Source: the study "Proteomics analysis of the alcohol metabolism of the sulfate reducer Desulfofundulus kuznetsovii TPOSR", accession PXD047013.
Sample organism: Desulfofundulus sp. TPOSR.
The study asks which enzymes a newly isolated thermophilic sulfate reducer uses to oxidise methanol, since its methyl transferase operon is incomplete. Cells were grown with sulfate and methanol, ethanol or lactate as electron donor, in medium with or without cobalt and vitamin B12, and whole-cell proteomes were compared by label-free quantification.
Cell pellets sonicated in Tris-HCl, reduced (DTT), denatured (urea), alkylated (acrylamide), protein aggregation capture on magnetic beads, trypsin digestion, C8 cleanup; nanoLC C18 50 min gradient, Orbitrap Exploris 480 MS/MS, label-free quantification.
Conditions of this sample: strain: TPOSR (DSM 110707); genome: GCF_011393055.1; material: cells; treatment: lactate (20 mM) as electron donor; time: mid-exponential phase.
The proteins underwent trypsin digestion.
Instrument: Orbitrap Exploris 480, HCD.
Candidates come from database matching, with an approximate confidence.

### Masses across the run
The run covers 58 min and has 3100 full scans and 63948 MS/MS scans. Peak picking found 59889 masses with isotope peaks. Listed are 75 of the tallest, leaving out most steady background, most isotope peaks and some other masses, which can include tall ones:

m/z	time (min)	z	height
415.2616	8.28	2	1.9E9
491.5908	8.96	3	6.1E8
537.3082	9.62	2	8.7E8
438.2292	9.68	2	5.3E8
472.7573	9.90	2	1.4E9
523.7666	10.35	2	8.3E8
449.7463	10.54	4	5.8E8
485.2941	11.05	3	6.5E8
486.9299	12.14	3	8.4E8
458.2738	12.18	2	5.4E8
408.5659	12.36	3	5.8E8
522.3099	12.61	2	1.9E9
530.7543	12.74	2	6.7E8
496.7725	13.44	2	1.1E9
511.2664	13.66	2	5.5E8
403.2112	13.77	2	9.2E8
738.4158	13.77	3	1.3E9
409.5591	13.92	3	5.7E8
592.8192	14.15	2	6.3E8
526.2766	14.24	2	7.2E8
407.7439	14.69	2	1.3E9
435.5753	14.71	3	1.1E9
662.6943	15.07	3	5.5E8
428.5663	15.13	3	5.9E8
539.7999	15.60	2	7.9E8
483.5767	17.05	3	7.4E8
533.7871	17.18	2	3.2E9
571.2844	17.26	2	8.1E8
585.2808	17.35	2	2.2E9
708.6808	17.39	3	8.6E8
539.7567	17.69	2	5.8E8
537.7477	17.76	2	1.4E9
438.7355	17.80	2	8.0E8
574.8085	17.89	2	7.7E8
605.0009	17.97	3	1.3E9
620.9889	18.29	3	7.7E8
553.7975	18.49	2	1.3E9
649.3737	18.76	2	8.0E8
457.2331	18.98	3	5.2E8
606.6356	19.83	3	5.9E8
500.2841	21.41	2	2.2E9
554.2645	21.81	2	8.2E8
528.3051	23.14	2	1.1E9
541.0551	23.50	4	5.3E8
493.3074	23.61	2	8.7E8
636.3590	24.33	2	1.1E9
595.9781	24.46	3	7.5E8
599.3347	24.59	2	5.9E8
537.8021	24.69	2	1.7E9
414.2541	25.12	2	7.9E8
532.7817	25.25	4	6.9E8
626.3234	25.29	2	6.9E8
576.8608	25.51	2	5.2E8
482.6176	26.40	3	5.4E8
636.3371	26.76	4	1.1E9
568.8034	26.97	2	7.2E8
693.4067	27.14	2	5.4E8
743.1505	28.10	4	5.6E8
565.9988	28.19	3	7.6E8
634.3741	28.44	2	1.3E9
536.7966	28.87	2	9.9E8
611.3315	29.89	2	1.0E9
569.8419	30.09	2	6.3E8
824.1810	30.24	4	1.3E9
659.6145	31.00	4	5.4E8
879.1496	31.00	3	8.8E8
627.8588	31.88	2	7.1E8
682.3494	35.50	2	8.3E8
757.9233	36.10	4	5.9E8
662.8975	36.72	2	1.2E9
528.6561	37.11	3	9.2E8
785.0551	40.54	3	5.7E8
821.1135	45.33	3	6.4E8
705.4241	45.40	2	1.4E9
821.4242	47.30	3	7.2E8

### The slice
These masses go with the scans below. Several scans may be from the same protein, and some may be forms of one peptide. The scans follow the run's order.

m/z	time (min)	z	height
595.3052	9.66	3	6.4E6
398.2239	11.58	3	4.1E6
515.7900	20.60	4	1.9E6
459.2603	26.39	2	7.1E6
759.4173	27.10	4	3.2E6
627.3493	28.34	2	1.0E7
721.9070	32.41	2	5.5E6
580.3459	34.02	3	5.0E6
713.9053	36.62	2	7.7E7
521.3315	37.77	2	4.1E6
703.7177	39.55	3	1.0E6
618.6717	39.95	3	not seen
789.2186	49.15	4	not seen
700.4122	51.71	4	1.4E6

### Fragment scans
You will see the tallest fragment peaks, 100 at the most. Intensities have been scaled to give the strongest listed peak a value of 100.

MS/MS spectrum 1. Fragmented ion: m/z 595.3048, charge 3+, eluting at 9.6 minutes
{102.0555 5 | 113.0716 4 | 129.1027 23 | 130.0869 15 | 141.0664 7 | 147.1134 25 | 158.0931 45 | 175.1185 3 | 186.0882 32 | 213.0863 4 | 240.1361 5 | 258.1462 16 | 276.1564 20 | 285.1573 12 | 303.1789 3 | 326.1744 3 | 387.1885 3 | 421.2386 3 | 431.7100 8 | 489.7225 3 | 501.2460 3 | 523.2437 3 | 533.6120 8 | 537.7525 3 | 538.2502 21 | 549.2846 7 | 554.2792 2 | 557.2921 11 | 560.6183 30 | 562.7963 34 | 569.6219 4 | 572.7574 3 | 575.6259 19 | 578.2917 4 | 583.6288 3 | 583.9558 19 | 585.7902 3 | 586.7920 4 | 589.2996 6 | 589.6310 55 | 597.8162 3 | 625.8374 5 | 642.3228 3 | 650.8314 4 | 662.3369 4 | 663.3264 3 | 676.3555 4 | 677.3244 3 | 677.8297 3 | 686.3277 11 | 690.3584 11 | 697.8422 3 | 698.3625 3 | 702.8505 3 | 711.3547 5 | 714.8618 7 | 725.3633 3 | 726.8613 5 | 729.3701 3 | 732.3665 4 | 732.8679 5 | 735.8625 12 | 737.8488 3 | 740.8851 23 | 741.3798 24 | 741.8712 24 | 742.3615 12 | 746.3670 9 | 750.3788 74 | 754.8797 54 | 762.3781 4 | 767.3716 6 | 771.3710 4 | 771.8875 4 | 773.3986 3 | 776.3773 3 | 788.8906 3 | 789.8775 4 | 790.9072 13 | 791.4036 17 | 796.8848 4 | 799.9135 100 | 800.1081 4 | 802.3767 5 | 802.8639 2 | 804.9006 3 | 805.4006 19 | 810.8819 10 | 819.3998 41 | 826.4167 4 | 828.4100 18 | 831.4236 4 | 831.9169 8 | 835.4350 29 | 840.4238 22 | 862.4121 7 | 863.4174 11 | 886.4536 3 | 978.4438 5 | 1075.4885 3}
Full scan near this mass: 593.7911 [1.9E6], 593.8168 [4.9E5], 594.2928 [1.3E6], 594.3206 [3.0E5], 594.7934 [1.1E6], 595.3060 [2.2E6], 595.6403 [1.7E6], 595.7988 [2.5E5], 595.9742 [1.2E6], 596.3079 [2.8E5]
Call: NAVAQVRPREEEEEK - almost certain, 99%
Ion assignments: 147.1134: y1, 276.1564: y2, 523.2437: y8^2, 650.8314: y10^2, 714.8618: y11^2, 750.3788: y12^2, 799.9135: y13^2, 533.6120: y13^3, 835.4350: y14^2, 557.2921: y14^3, 186.0882: b2, 285.1573: b3, 625.8374: b11^2, 690.3584: b12^2, 754.8797: b13^2, 819.3998: b14^2, 129.1027: y1-H2O, 130.0869: y1-NH3, 258.1462: y2-H2O, 387.1885: y3-H2O, 642.3228: y10-NH3^2, 741.3798: y12-H2O^2, 741.8712: y12-NH3^2, 790.9072: y13-H2O^2, 791.4036: y13-NH3^2, 746.3670: b13-NH3^2, 810.8819: b14-NH3^2, 158.0931: a2, 589.2996: precursor-H2O^3, 589.6310: precursor-NH3^3, 102.0555: Imm-E

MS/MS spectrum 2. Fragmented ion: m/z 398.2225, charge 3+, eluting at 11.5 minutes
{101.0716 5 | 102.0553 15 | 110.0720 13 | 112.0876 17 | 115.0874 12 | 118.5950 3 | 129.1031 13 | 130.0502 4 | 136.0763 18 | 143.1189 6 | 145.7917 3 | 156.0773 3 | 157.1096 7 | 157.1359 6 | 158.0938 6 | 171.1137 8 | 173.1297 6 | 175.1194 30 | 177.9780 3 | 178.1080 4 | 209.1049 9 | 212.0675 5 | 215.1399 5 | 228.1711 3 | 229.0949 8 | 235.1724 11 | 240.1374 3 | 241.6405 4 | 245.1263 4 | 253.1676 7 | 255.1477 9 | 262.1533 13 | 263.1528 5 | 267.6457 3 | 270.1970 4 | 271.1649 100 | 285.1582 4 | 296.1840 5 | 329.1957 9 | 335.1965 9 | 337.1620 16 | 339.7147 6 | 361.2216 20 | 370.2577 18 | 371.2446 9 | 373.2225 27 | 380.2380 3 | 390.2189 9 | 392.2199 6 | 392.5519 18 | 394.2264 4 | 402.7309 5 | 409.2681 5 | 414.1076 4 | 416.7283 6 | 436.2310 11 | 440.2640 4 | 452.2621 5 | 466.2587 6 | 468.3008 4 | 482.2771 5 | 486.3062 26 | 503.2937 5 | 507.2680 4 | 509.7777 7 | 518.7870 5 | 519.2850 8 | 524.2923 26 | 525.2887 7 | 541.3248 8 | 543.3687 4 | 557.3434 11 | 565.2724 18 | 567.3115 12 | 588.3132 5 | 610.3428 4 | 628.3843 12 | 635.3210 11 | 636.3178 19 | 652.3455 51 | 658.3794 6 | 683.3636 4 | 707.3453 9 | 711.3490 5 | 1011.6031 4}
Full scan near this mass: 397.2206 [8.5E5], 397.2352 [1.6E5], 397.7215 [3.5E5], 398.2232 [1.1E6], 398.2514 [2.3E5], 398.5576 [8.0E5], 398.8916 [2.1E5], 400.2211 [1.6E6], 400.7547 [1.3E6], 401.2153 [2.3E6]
Call: AHQVEAAITPR - almost certain, 99%
Ion assignments: 175.1194: y1, 373.2225: y3, 486.3062: y4, 557.3434: y5, 628.3843: y6, 209.1049: b2, 337.1620: b3, 436.2310: b4, 565.2724: b5, 636.3178: b6, 707.3453: b7, 509.7777: b10^2, 157.1096: y1-H2O, 158.0938: y1-NH3, 255.1477: y2-NH3, 178.1080: y3-H2O^2, 468.3008: y4-H2O, 392.2199: precursor-H2O^3, 392.5519: precursor-NH3^3, 101.0716: Imm-Q, 102.0553: Imm-E, 110.0720: Imm-H, 112.0876: Imm-R-NH3

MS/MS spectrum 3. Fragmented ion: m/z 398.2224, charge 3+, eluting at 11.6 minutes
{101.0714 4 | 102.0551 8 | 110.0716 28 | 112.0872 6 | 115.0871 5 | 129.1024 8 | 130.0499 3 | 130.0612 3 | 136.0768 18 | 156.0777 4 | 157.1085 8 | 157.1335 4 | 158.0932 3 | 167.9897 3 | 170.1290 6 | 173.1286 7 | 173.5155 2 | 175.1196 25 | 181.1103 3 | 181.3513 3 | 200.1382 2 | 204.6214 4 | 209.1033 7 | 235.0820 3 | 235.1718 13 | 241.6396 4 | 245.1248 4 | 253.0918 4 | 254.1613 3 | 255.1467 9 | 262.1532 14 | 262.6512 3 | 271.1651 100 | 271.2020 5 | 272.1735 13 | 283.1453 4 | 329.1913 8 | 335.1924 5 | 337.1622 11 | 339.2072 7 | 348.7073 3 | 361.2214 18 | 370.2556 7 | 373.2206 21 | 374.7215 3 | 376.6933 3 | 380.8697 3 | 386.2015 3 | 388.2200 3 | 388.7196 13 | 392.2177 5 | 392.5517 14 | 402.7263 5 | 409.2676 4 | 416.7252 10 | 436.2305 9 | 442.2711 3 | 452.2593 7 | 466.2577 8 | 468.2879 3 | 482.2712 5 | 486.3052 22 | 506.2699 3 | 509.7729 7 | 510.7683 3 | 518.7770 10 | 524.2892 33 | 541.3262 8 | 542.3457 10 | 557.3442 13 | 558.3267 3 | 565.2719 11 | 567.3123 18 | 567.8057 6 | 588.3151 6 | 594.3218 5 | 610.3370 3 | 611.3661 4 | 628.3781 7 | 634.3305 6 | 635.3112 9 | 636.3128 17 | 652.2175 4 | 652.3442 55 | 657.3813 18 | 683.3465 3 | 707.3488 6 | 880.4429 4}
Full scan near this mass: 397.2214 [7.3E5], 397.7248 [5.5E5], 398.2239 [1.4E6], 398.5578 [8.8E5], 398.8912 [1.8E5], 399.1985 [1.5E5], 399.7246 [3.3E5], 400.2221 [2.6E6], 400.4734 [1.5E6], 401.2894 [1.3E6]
The same precursor as scan 2 and at about the same time. Recurring here: scan 2's b6, b7, b10^2, y1, y3, y4, y5 and y6.
Call: AHQVEAAITPR - almost certain, 99%
Ion assignments: 175.1196: y1, 272.1735: y2, 373.2206: y3, 486.3052: y4, 557.3442: y5, 628.3781: y6, 209.1033: b2, 337.1622: b3, 436.2305: b4, 565.2719: b5, 283.1453: b5^2, 636.3128: b6, 707.3488: b7, 509.7729: b10^2, 157.1085: y1-H2O, 158.0932: y1-NH3, 254.1613: y2-H2O, 255.1467: y2-NH3, 468.2879: y4-H2O, 181.1103: a2, 392.2177: precursor-H2O^3, 101.0714: Imm-Q, 102.0551: Imm-E, 110.0716: Imm-H, 112.0872: Imm-R-NH3

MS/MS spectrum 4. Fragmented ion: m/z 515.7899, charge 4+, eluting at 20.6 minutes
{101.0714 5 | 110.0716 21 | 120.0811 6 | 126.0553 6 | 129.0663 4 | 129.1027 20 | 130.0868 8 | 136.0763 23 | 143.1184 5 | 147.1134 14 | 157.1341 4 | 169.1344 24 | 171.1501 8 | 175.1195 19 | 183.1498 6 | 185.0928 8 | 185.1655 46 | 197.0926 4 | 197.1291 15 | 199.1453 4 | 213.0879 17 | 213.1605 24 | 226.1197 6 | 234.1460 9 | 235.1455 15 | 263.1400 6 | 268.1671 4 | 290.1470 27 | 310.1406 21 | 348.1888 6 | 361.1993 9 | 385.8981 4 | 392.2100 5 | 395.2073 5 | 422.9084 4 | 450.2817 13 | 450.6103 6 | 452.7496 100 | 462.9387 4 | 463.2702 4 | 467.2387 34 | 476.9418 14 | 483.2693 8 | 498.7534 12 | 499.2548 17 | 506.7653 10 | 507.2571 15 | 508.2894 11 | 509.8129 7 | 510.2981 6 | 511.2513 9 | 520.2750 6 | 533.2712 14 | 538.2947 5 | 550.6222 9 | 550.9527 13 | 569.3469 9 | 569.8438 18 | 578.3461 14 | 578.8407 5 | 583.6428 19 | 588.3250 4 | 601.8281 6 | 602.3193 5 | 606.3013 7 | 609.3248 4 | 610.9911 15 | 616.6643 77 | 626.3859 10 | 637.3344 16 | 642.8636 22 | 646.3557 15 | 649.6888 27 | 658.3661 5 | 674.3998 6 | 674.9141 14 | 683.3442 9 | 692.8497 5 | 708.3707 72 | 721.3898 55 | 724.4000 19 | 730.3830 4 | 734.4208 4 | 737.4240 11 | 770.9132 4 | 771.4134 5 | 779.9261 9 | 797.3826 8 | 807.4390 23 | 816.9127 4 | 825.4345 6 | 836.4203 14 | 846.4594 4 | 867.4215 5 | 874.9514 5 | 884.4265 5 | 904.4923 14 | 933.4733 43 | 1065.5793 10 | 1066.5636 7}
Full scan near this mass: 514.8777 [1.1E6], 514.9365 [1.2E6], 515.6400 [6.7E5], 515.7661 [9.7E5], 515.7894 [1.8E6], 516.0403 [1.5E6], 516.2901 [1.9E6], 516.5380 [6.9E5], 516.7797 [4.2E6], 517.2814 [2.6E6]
Call: IVVVGPREELANHLKDDR - almost certain, 99%
Ion assignments: 175.1195: y1, 290.1470: y2, 533.2712: y4, 646.3557: y5, 392.2100: y6^2, 361.1993: y9^3, 499.2548: y12^3, 825.4345: y14^2, 550.6222: y14^3, 874.9514: y15^2, 583.6428: y15^3, 616.6643: y16^3, 649.6888: y17^3, 213.1605: b2, 816.9127: y14-NH3^2, 185.1655: a2, 110.0716: Imm-H, 550.9527: y14^3+i

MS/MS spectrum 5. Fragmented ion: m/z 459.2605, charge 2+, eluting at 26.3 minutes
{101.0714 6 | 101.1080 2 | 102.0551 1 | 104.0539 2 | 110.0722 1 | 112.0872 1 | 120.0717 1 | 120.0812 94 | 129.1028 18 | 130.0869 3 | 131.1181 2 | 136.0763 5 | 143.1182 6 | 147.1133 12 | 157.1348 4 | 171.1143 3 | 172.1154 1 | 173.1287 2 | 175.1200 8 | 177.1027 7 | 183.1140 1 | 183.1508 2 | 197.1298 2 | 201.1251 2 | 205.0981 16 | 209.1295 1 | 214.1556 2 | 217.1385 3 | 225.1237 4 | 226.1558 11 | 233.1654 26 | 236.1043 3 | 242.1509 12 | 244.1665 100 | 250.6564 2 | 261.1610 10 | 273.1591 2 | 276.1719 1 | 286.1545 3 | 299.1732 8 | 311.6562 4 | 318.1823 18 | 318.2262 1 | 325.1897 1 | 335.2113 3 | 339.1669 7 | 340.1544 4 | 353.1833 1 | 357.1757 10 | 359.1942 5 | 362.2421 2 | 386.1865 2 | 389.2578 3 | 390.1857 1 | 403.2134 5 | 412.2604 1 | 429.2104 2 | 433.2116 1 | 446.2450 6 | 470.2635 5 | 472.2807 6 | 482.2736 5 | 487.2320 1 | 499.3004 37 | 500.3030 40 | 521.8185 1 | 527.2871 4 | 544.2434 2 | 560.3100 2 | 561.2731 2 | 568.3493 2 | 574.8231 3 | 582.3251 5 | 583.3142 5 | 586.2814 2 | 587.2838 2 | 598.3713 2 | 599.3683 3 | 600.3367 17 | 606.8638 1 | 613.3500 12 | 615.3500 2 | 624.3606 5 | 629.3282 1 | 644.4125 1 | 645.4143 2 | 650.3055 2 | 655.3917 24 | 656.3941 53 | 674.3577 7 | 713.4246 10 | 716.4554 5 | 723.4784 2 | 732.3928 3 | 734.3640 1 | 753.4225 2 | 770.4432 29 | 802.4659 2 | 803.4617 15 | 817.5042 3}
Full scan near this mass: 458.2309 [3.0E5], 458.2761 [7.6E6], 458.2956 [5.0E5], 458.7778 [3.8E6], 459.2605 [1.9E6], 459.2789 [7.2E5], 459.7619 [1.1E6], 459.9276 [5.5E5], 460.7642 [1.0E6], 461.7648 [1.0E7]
Call: not identified

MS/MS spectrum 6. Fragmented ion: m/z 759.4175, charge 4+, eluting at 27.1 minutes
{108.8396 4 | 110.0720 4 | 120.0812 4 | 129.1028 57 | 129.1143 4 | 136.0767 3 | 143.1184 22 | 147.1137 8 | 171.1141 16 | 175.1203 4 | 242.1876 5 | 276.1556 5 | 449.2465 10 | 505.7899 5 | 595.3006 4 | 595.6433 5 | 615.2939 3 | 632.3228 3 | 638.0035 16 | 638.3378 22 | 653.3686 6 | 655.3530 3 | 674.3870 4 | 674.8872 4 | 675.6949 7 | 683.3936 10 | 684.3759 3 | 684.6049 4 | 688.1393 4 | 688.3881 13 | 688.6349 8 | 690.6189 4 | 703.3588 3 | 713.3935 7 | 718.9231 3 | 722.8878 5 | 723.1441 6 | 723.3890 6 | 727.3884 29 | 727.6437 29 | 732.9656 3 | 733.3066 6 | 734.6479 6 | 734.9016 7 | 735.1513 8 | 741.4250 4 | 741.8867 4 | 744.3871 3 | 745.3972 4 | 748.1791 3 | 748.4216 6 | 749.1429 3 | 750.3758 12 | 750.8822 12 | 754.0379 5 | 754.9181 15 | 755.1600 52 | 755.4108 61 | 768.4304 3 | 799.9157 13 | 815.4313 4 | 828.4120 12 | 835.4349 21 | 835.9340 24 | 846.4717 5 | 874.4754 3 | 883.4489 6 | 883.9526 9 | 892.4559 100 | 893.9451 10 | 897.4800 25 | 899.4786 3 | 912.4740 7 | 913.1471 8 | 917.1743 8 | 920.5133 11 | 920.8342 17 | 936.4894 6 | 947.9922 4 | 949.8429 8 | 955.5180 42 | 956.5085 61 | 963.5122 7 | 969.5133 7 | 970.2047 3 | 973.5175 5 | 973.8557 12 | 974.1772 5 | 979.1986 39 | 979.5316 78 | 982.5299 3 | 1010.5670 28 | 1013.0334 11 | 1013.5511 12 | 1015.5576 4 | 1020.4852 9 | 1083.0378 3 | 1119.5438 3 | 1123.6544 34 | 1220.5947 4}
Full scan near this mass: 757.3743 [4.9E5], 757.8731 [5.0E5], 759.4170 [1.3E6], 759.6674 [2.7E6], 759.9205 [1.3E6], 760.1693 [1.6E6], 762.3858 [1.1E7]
Against scan 1, the neutral mass is about 1250.75 Da heavier. Shared peaks include scan 1's y1, y2, y12^2, y13^2 and y14^2.
Call: VADNVRIEILKNAVAQVRPREEEEEK - almost certain, 99%
Ion assignments: 147.1137: y1, 276.1556: y2, 750.3758: y12^2, 799.9157: y13^2, 835.4349: y14^2, 892.4559: y15^2, 595.3006: y15^3, 956.5085: y16^2, 638.0035: y16^3, 1013.0334: y17^2, 675.6949: y17^3, 713.3935: y18^3, 917.1743: y23^3, 955.5180: y24^3, 979.1986: y25^3, 734.6479: y25^4, 171.1141: b2, 655.3530: b6, 768.4304: b7, 897.4800: b8, 449.2465: b8^2, 1010.5670: b9, 505.7899: b9^2, 1123.6544: b10, 683.3936: b12^2, 718.9231: b13^2, 920.5133: b24^3, 963.5122: b25^3, 129.1028: y1-H2O, 883.4489: y15-H2O^2, 883.9526: y15-NH3^2, 947.9922: y16-NH3^2, 638.3378: b6-NH3, 674.3870: b12-H2O^2, 674.8872: b12-NH3^2, 143.1184: a2, 754.9181: precursor-H2O^4, 755.1600: precursor-NH3^4, 242.1876: int LK, 129.1143: Imm-R, 734.9016: y25^4+i, 735.1513: y25^4+2i, 750.8822: y12^2+i, 755.4108: precursor-NH3^4+i, 835.9340: y14^2+i, 979.5316: y25^3+i

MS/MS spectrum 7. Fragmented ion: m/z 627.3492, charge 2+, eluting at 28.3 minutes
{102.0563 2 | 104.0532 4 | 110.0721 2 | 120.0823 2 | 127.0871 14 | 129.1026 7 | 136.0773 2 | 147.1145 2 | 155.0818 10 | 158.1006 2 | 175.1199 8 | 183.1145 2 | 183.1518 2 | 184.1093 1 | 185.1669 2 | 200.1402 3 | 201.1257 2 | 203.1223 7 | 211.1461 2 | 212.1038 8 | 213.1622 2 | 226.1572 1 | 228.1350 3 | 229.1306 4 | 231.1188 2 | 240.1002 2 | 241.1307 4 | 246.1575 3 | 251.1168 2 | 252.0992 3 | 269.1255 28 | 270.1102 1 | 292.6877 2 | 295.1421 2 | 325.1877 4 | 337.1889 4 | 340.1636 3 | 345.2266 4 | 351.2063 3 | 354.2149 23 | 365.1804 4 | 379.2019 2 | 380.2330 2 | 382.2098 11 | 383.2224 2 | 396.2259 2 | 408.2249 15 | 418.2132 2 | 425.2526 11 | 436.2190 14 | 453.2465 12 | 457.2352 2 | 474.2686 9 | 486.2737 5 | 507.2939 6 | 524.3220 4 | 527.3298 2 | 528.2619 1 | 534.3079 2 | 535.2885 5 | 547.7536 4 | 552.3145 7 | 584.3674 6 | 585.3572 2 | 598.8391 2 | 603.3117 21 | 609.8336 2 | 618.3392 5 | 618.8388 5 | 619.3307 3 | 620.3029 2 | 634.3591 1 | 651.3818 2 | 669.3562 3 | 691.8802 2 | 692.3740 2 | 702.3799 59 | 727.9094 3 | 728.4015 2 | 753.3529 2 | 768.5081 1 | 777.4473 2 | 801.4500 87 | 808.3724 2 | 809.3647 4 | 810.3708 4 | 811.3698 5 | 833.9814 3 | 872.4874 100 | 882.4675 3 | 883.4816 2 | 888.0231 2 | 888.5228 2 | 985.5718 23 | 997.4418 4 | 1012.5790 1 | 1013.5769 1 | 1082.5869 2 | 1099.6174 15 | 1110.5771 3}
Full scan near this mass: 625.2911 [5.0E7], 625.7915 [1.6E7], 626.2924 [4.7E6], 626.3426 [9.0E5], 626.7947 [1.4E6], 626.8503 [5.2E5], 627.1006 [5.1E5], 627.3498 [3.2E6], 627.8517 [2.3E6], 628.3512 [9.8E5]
Call: GPNLAVVEEVAR - almost certain, 99%
Ion assignments: 175.1199: y1, 246.1575: y2, 345.2266: y3, 474.2686: y4, 603.3117: y5, 702.3799: y6, 801.4500: y7, 872.4874: y8, 985.5718: y9, 1099.6174: y10, 598.8391: y11^2, 155.0818: b2, 269.1255: b3, 382.2098: b4, 453.2465: b5, 552.3145: b6, 651.3818: b7, 229.1306: y2-NH3, 1082.5869: y10-NH3, 251.1168: b3-H2O, 252.0992: b3-NH3, 365.1804: b4-NH3, 436.2190: b5-NH3, 534.3079: b6-H2O, 535.2885: b6-NH3, 634.3591: b7-NH3, 127.0871: a2, 241.1307: a3, 354.2149: a4, 425.2526: a5, 524.3220: a6, 618.3392: precursor-H2O^2, 618.8388: precursor-NH3^2, 184.1093: int PN-CO, 200.1402: int NL-CO, 212.1038: int PN, 228.1350: int NL, 325.1877: int PNL, 396.2259: int PNLA, 102.0563: Imm-E

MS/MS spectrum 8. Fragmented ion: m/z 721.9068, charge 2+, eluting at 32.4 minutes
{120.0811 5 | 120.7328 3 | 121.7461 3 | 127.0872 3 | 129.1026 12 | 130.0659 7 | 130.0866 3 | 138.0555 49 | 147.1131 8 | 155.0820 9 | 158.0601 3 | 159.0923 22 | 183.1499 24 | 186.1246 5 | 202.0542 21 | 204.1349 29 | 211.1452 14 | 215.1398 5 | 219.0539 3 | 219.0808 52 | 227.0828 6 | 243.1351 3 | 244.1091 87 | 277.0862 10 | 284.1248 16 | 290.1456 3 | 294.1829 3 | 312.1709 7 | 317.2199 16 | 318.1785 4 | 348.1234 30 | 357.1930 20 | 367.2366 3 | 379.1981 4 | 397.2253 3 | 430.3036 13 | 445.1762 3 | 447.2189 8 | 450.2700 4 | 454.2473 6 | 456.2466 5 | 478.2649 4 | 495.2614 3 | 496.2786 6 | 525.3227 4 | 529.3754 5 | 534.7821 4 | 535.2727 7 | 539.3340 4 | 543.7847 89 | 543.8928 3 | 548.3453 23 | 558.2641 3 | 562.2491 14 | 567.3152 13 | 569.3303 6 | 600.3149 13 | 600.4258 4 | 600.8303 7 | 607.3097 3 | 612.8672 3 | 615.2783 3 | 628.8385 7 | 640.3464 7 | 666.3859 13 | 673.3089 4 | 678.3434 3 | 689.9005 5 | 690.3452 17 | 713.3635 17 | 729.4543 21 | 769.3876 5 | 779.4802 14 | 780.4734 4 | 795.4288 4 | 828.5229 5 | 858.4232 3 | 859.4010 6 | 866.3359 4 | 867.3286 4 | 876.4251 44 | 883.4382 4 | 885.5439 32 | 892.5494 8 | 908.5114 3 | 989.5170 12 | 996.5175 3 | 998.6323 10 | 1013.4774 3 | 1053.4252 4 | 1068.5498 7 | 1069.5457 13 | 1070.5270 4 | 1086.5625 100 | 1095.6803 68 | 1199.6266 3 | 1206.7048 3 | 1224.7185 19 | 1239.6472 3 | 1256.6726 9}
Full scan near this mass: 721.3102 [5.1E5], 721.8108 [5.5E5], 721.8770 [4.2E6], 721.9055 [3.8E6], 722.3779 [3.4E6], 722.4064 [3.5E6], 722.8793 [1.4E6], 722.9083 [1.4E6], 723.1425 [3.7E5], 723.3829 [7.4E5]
Call: AM[+15.9949]EPLGVEAVIIGK - almost certain, 99%
Ion assignments: 147.1131: y1, 204.1349: y2, 317.2199: y3, 430.3036: y4, 529.3754: y5, 729.4543: y7, 828.5229: y8, 885.5439: y9, 998.6323: y10, 1095.6803: y11, 548.3453: y11^2, 1224.7185: y12, 612.8672: y12^2, 219.0808: b2, 348.1234: b3, 445.1762: b4, 558.2641: b5, 615.2783: b6, 129.1026: y1-H2O, 130.0866: y1-NH3, 186.1246: y2-H2O, 539.3340: y11-H2O^2, 1206.7048: y12-H2O, 155.0820: b2-CH4SO, 284.1248: b3-CH4SO, 689.9005: precursor-CH4SO^2, 367.2366: int PLGV, 496.2786: int PLGVE, 567.3152: int PLGVEA
Apparently also in the isolation window: WGLPIWKDENGK [z=2] - 244.1091: b2, 318.1785: y3, 357.1930: b3, 447.2189: y4, 454.2473: b4, 562.2491: y5, 690.3452: y6, 876.4251: y7, 1086.5625: y9, 1256.6726: y11

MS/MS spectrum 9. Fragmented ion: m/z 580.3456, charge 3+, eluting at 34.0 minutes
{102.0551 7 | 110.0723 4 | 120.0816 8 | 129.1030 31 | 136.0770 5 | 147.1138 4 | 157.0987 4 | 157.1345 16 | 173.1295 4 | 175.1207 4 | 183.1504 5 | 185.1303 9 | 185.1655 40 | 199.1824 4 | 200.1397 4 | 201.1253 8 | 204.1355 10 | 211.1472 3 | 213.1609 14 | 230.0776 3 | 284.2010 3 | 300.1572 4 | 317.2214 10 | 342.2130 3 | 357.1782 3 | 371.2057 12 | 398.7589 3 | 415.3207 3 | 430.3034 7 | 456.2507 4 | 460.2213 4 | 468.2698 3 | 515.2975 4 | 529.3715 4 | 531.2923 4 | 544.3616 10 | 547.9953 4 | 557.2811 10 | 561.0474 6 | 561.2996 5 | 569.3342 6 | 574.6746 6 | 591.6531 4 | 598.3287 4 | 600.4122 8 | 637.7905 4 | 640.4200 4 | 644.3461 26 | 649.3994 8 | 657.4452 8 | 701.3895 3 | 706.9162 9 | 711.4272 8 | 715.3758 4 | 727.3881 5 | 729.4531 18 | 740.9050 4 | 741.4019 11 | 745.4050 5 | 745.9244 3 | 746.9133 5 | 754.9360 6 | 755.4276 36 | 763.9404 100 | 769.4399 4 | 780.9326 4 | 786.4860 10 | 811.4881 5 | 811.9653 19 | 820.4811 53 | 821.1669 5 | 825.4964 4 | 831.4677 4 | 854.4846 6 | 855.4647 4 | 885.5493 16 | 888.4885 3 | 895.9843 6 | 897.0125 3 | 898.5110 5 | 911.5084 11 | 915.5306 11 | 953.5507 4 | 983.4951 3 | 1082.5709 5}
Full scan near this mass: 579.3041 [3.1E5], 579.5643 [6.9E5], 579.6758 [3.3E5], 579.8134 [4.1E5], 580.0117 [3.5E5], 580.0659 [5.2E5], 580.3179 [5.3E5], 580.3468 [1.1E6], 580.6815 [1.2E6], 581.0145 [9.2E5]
Relative to scan 8, this peptide measures about 296.22 Da heavier. Shared peaks include that scan's y1, y2, y3, y4, y5, y7 and y9. Moved by the same mass: scan 8's b2 to 515.2975 (b5 here), b3 to 644.3461 (b6 here), b4 to 741.4019 (b7 here), b5 to 854.4846 (b8 here), b6 to 911.5084 (b9 here).
Call: ALKAMEPLGVEAVIIGK - almost certain, 99%
Ion assignments: 147.1138: y1, 204.1355: y2, 317.2214: y3, 430.3034: y4, 529.3715: y5, 600.4122: y6, 729.4531: y7, 885.5493: y9, 185.1303: b2, 515.2975: b5, 644.3461: b6, 741.4019: b7, 371.2057: b7^2, 854.4846: b8, 911.5084: b9, 456.2507: b9^2, 129.1030: y1-H2O, 811.4881: y8-NH3, 769.4399: y15-NH3^2, 825.4964: y16-H2O^2, 561.2996: b11-H2O^2, 157.1345: a2, 574.6746: precursor-NH3^3, 284.2010: int AVI, 300.1572: int VEA, 357.1782: int GVEA, 102.0551: Imm-E

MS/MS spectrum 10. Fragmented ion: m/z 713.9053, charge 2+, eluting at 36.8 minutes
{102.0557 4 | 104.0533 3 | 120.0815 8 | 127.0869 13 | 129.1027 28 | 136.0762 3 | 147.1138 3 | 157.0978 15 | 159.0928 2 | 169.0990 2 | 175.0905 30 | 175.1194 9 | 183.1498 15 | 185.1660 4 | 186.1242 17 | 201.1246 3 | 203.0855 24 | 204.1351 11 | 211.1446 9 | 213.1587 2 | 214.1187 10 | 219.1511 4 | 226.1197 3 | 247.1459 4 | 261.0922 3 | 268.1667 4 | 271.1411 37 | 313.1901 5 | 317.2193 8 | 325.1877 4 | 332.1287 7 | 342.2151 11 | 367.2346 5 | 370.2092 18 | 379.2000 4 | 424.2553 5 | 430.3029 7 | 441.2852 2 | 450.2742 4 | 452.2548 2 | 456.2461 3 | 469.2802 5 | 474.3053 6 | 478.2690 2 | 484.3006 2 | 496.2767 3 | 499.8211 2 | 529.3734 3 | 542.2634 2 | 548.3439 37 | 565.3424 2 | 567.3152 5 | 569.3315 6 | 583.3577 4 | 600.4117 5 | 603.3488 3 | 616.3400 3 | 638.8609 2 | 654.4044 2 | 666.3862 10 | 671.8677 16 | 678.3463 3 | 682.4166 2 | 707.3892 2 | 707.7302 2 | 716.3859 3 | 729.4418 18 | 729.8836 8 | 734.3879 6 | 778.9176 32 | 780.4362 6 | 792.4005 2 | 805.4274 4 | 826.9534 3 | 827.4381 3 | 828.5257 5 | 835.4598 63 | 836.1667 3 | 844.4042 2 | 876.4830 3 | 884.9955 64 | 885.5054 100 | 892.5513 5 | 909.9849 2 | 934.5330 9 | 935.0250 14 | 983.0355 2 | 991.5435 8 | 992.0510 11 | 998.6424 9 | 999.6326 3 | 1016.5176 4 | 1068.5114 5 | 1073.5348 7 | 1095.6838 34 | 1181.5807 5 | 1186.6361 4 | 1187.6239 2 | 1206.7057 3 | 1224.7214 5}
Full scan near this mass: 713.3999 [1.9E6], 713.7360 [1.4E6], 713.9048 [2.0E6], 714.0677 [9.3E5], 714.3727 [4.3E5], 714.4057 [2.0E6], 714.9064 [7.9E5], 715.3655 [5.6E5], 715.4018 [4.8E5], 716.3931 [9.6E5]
Against scan 8, the neutral mass is about 16.00 Da lighter. Shared peaks include scan 8's y4, y5, y7, y8, y10, y11, y11^2 and y12. Moved by the same mass: that scan's b3 to 332.1287, b5 to 542.2634.
Call: AMEPLGVEAVIIGK - almost certain, 99%
Ion assignments: 147.1138: y1, 204.1351: y2, 317.2193: y3, 430.3029: y4, 529.3734: y5, 600.4117: y6, 729.4418: y7, 828.5257: y8, 998.6424: y10, 499.8211: y10^2, 1095.6838: y11, 548.3439: y11^2, 1224.7214: y12, 203.0855: b2, 332.1287: b3, 542.2634: b5, 129.1027: y1-H2O, 186.1242: y2-H2O, 1206.7057: y12-H2O, 175.0905: a2, 268.1667: int PLG, 367.2346: int PLGV, 496.2767: int PLGVE, 567.3152: int PLGVEA, 102.0557: Imm-E, 104.0533: Imm-M

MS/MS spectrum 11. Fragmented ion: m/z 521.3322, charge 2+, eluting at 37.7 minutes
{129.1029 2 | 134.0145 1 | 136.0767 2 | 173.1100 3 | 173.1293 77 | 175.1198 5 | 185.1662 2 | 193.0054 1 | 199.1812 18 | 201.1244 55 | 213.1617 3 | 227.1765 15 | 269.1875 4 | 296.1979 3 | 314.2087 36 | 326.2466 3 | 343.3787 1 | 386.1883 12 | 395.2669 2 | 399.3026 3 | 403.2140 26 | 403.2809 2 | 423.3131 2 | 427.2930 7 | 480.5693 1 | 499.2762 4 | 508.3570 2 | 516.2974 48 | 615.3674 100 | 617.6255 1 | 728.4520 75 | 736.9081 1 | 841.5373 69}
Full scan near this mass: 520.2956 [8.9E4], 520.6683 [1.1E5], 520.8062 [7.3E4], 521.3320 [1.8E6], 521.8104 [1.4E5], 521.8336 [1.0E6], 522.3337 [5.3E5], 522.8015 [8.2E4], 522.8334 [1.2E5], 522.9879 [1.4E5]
Call: SILLVLPMR - almost certain, 99%
Ion assignments: 175.1198: y1, 403.2140: y3, 516.2974: y4, 615.3674: y5, 728.4520: y6, 841.5373: y7, 201.1244: b2, 314.2087: b3, 427.2930: b4, 386.1883: y3-NH3, 499.2762: y4-NH3, 296.1979: b3-H2O, 508.3570: b5-H2O, 173.1293: a2, 185.1662: int LV-CO, 199.1812: int IL-CO, 213.1617: int LV, 227.1765: int IL, 326.2466: int LLV

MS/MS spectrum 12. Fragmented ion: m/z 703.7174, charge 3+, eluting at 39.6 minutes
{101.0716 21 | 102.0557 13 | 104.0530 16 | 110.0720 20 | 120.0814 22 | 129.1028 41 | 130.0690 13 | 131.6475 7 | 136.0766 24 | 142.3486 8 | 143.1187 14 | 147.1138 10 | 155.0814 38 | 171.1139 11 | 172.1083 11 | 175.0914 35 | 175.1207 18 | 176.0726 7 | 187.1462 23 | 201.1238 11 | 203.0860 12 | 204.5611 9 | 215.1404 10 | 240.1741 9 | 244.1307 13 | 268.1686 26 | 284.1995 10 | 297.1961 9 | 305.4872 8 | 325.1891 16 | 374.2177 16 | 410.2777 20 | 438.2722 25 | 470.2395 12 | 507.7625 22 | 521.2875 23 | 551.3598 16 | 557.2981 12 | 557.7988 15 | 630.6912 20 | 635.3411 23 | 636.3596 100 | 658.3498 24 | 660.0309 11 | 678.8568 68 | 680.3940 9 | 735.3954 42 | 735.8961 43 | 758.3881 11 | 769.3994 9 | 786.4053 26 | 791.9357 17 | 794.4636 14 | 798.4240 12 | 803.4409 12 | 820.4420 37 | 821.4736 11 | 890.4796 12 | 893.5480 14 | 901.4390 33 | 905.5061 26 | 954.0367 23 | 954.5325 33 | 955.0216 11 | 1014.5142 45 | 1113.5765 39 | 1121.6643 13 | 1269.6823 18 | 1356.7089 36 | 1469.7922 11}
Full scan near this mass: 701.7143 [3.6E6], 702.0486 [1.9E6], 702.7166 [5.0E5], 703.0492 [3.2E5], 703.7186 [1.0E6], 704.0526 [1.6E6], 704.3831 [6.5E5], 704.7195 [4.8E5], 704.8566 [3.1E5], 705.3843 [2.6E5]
Call: MAPGLGLISGVVIDQHFAQR - almost certain, 99%
Ion assignments: 175.1207: y1, 374.2177: y3, 521.2875: y4, 658.3498: y5, 786.4053: y6, 901.4390: y7, 1014.5142: y8, 507.7625: y8^2, 1113.5765: y9, 557.2981: y9^2, 1269.6823: y11, 635.3411: y11^2, 1356.7089: y12, 678.8568: y12^2, 1469.7922: y13, 735.3954: y13^2, 791.9357: y14^2, 820.4420: y15^2, 905.5061: y17^2, 954.0367: y18^2, 636.3596: y18^3, 203.0860: b2, 470.2395: b5, 175.0914: a2, 143.1187: int GL-CO, 155.0814: int PG, 171.1139: int GL, 201.1238: int IS, 244.1307: int SGV, 268.1686: int PGL, 284.1995: int LGL, 325.1891: int PGLG, 438.2722: int PGLGL, 551.3598: int PGLGLI, 101.0716: Imm-Q, 104.0530: Imm-M, 110.0720: Imm-H, 120.0814: Imm-F, 557.7988: y9^2+i, 735.8961: y13^2+i, 954.5325: y18^2+i

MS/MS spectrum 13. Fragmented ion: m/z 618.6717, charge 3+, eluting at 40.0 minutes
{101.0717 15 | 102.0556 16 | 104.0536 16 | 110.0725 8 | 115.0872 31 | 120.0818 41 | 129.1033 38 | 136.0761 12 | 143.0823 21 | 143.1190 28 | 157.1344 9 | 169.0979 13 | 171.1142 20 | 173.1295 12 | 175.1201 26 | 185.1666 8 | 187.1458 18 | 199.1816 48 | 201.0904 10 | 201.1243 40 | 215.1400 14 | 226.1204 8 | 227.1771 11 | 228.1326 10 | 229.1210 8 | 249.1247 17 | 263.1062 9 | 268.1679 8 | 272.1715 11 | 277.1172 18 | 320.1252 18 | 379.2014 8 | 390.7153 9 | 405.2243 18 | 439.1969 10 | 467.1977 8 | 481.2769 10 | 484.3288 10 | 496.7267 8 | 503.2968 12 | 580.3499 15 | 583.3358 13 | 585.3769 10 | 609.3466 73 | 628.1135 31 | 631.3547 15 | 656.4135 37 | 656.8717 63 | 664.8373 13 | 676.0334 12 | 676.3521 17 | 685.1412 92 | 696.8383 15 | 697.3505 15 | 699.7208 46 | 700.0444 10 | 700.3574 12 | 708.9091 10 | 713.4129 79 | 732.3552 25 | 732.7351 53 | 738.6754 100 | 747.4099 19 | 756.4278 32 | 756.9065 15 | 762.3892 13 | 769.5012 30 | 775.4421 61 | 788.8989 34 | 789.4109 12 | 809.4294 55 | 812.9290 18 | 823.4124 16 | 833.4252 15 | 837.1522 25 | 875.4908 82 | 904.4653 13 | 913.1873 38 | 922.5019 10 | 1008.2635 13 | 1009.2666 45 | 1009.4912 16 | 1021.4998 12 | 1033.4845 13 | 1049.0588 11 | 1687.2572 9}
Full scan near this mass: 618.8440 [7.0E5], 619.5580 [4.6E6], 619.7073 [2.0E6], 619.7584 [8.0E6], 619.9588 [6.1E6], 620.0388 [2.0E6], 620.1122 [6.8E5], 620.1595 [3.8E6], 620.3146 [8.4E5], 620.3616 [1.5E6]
Call: VAPAVAAAVAEAAMQTGVAR - highly likely, 90%
Ion assignments: 175.1201: y1, 503.2968: y5, 631.3547: y6, 762.3892: y7, 833.4252: y8, 904.4653: y9, 171.1142: b2, 268.1679: b3, 580.3499: b7, 664.8373: y14-NH3^2, 700.3574: y15-NH3^2, 143.1190: a2, 101.0717: Imm-Q, 102.0556: Imm-E, 104.0536: Imm-M

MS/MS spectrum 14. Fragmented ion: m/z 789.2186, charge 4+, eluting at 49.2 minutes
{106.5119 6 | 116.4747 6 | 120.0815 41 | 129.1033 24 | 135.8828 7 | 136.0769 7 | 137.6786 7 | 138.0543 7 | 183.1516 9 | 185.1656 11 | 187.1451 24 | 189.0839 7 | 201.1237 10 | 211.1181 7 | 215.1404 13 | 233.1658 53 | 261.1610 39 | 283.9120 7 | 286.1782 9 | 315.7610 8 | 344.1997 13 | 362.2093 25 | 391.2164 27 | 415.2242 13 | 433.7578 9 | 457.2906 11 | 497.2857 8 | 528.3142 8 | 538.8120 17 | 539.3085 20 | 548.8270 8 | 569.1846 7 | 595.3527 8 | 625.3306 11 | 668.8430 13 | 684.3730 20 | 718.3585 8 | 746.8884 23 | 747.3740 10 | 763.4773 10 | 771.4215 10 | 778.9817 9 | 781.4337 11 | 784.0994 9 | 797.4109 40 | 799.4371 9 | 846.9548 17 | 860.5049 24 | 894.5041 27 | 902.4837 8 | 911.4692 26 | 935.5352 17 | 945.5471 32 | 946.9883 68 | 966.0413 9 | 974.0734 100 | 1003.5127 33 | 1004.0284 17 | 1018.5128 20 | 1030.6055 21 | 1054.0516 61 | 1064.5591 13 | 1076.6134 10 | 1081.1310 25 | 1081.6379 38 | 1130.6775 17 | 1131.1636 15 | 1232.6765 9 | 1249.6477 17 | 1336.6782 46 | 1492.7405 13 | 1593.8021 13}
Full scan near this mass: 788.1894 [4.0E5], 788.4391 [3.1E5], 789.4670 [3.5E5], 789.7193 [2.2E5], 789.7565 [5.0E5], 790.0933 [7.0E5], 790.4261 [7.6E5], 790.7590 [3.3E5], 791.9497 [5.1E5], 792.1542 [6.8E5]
Call: NLKVNDPIVTIGGIYGTIVKIKDDTLVVR - highly likely, 90%
Ion assignments: 945.5471: y8, 778.9817: y14^2, 860.5049: y15^2, 974.0734: y18^2, 1030.6055: y19^2, 1081.1310: y20^2, 1130.6775: y21^2, 684.3730: b6, 781.4337: b7, 391.2164: b7^2, 894.5041: b8, 497.2857: b9^2, 799.4371: b15^2, 1076.6134: b10-H2O, 538.8120: b10-H2O^2, 539.3085: b10-NH3^2, 595.3527: b11-H2O^2, 136.0769: Imm-Y, 1081.6379: y20^2+i

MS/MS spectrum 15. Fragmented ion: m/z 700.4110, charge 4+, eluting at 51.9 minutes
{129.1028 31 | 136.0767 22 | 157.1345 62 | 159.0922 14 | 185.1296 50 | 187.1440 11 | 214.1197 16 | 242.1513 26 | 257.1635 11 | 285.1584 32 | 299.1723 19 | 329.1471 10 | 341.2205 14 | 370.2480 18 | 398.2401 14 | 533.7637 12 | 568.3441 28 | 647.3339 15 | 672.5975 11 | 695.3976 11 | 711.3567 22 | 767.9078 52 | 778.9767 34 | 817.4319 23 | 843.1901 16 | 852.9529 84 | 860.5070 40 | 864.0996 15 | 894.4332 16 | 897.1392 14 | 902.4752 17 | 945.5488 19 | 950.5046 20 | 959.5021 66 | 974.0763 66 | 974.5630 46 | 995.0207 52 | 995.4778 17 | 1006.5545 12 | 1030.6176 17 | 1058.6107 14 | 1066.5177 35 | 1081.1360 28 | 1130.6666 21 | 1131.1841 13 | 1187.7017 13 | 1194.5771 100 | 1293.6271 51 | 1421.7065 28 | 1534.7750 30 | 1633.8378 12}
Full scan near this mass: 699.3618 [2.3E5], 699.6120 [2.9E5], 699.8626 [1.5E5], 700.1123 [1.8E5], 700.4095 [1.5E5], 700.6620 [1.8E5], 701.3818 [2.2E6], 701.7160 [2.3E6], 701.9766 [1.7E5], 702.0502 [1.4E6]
Compared with scan 14, the neutral mass is about 355.23 Da lighter. Recurring here: that scan's y8, y14^2, y15^2, y18^2, y19^2, y20^2 and y21^2. Shifted by that mass: scan 14's b6 to 329.1471 (b3 here).
Call: VNDPIVTIGGIYGTIVKIKDDTLVVR - highly likely, 90%
Ion assignments: 817.4319: y7, 945.5488: y8, 1058.6107: y9, 778.9767: y14^2, 860.5070: y15^2, 974.0763: y18^2, 1030.6176: y19^2, 1081.1360: y20^2, 1130.6666: y21^2, 214.1197: b2, 329.1471: b3, 257.1635: y2-NH3, 341.2205: int IGGI, 136.0767: Imm-Y
Apparently also in the isolation window: LAGGVAVIQVGAATETEMKEK [z=3] - 185.1296: b2, 242.1513: b3, 299.1723: b4, 398.2401: b5, 568.3441: b7, 894.4332: y7, 995.4778: y8, 1066.5177: y9, 1194.5771: y11, 1421.7065: y13

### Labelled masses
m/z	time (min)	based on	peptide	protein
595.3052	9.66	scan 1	NAVAQVRPREEEEEK	Preprotein translocase subunit YajC (A0A1M6H7J4)
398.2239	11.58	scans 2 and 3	AHQVEAAITPR	Aminotransferase (A0A1M6KAC3)
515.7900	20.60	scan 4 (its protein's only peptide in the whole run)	IVVVGPREELANHLKDDR	MobA-like NTP transferase domain-containing protein (A0A1M6CUV4) (rests on one peptide)
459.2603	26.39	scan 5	unlabelled	-
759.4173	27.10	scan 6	VADNVRIEILKNAVAQVRPREEEEEK	Preprotein translocase subunit YajC (A0A1M6H7J4)
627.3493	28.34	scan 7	GPNLAVVEEVAR	hisA
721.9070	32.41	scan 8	AM[+15.9949]EPLGVEAVIIGK	hisA
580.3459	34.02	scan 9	ALKAMEPLGVEAVIIGK	hisA
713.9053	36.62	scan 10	AMEPLGVEAVIIGK	hisA
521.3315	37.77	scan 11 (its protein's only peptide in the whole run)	SILLVLPMR	DUF177 domain-containing protein (A0A1M6ELU2) (rests on one peptide)
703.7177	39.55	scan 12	MAPGLGLISGVVIDQHFAQR	Cyanophycinase (A0A1M6CSK4)
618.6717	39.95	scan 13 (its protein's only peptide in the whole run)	VAPAVAAAVAEAAMQTGVAR	Malate dehydrogenase (Oxaloacetate-decarboxylating) (A0A1M6CUV2) (rests on one peptide)
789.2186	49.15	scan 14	NLKVNDPIVTIGGIYGTIVKIKDDTLVVR	Preprotein translocase subunit YajC (A0A1M6H7J4)
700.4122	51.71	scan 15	VNDPIVTIGGIYGTIVKIKDDTLVVR	Preprotein translocase subunit YajC (A0A1M6H7J4)

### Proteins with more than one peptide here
- Scans 1, 6, 14 and 15: 4 peptides of Preprotein translocase subunit YajC (SAMN02745219_01929, A0A1M6H7J4, Desulfofundulus thermosubterraneus). These scans cover residues 39-93 of its 95 residues.
- Scans 7, 8, 9 and 10: 3 peptides of 1-(5-phosphoribosyl)-5-[(5-phosphoribosylamino)methylideneamino] imidazole-4-carboxamide isomerase (hisA, A0A1M6IUJ5, Desulfofundulus thermosubterraneus). These scans cover residues 176-187 and 207-223 of its 248 residues.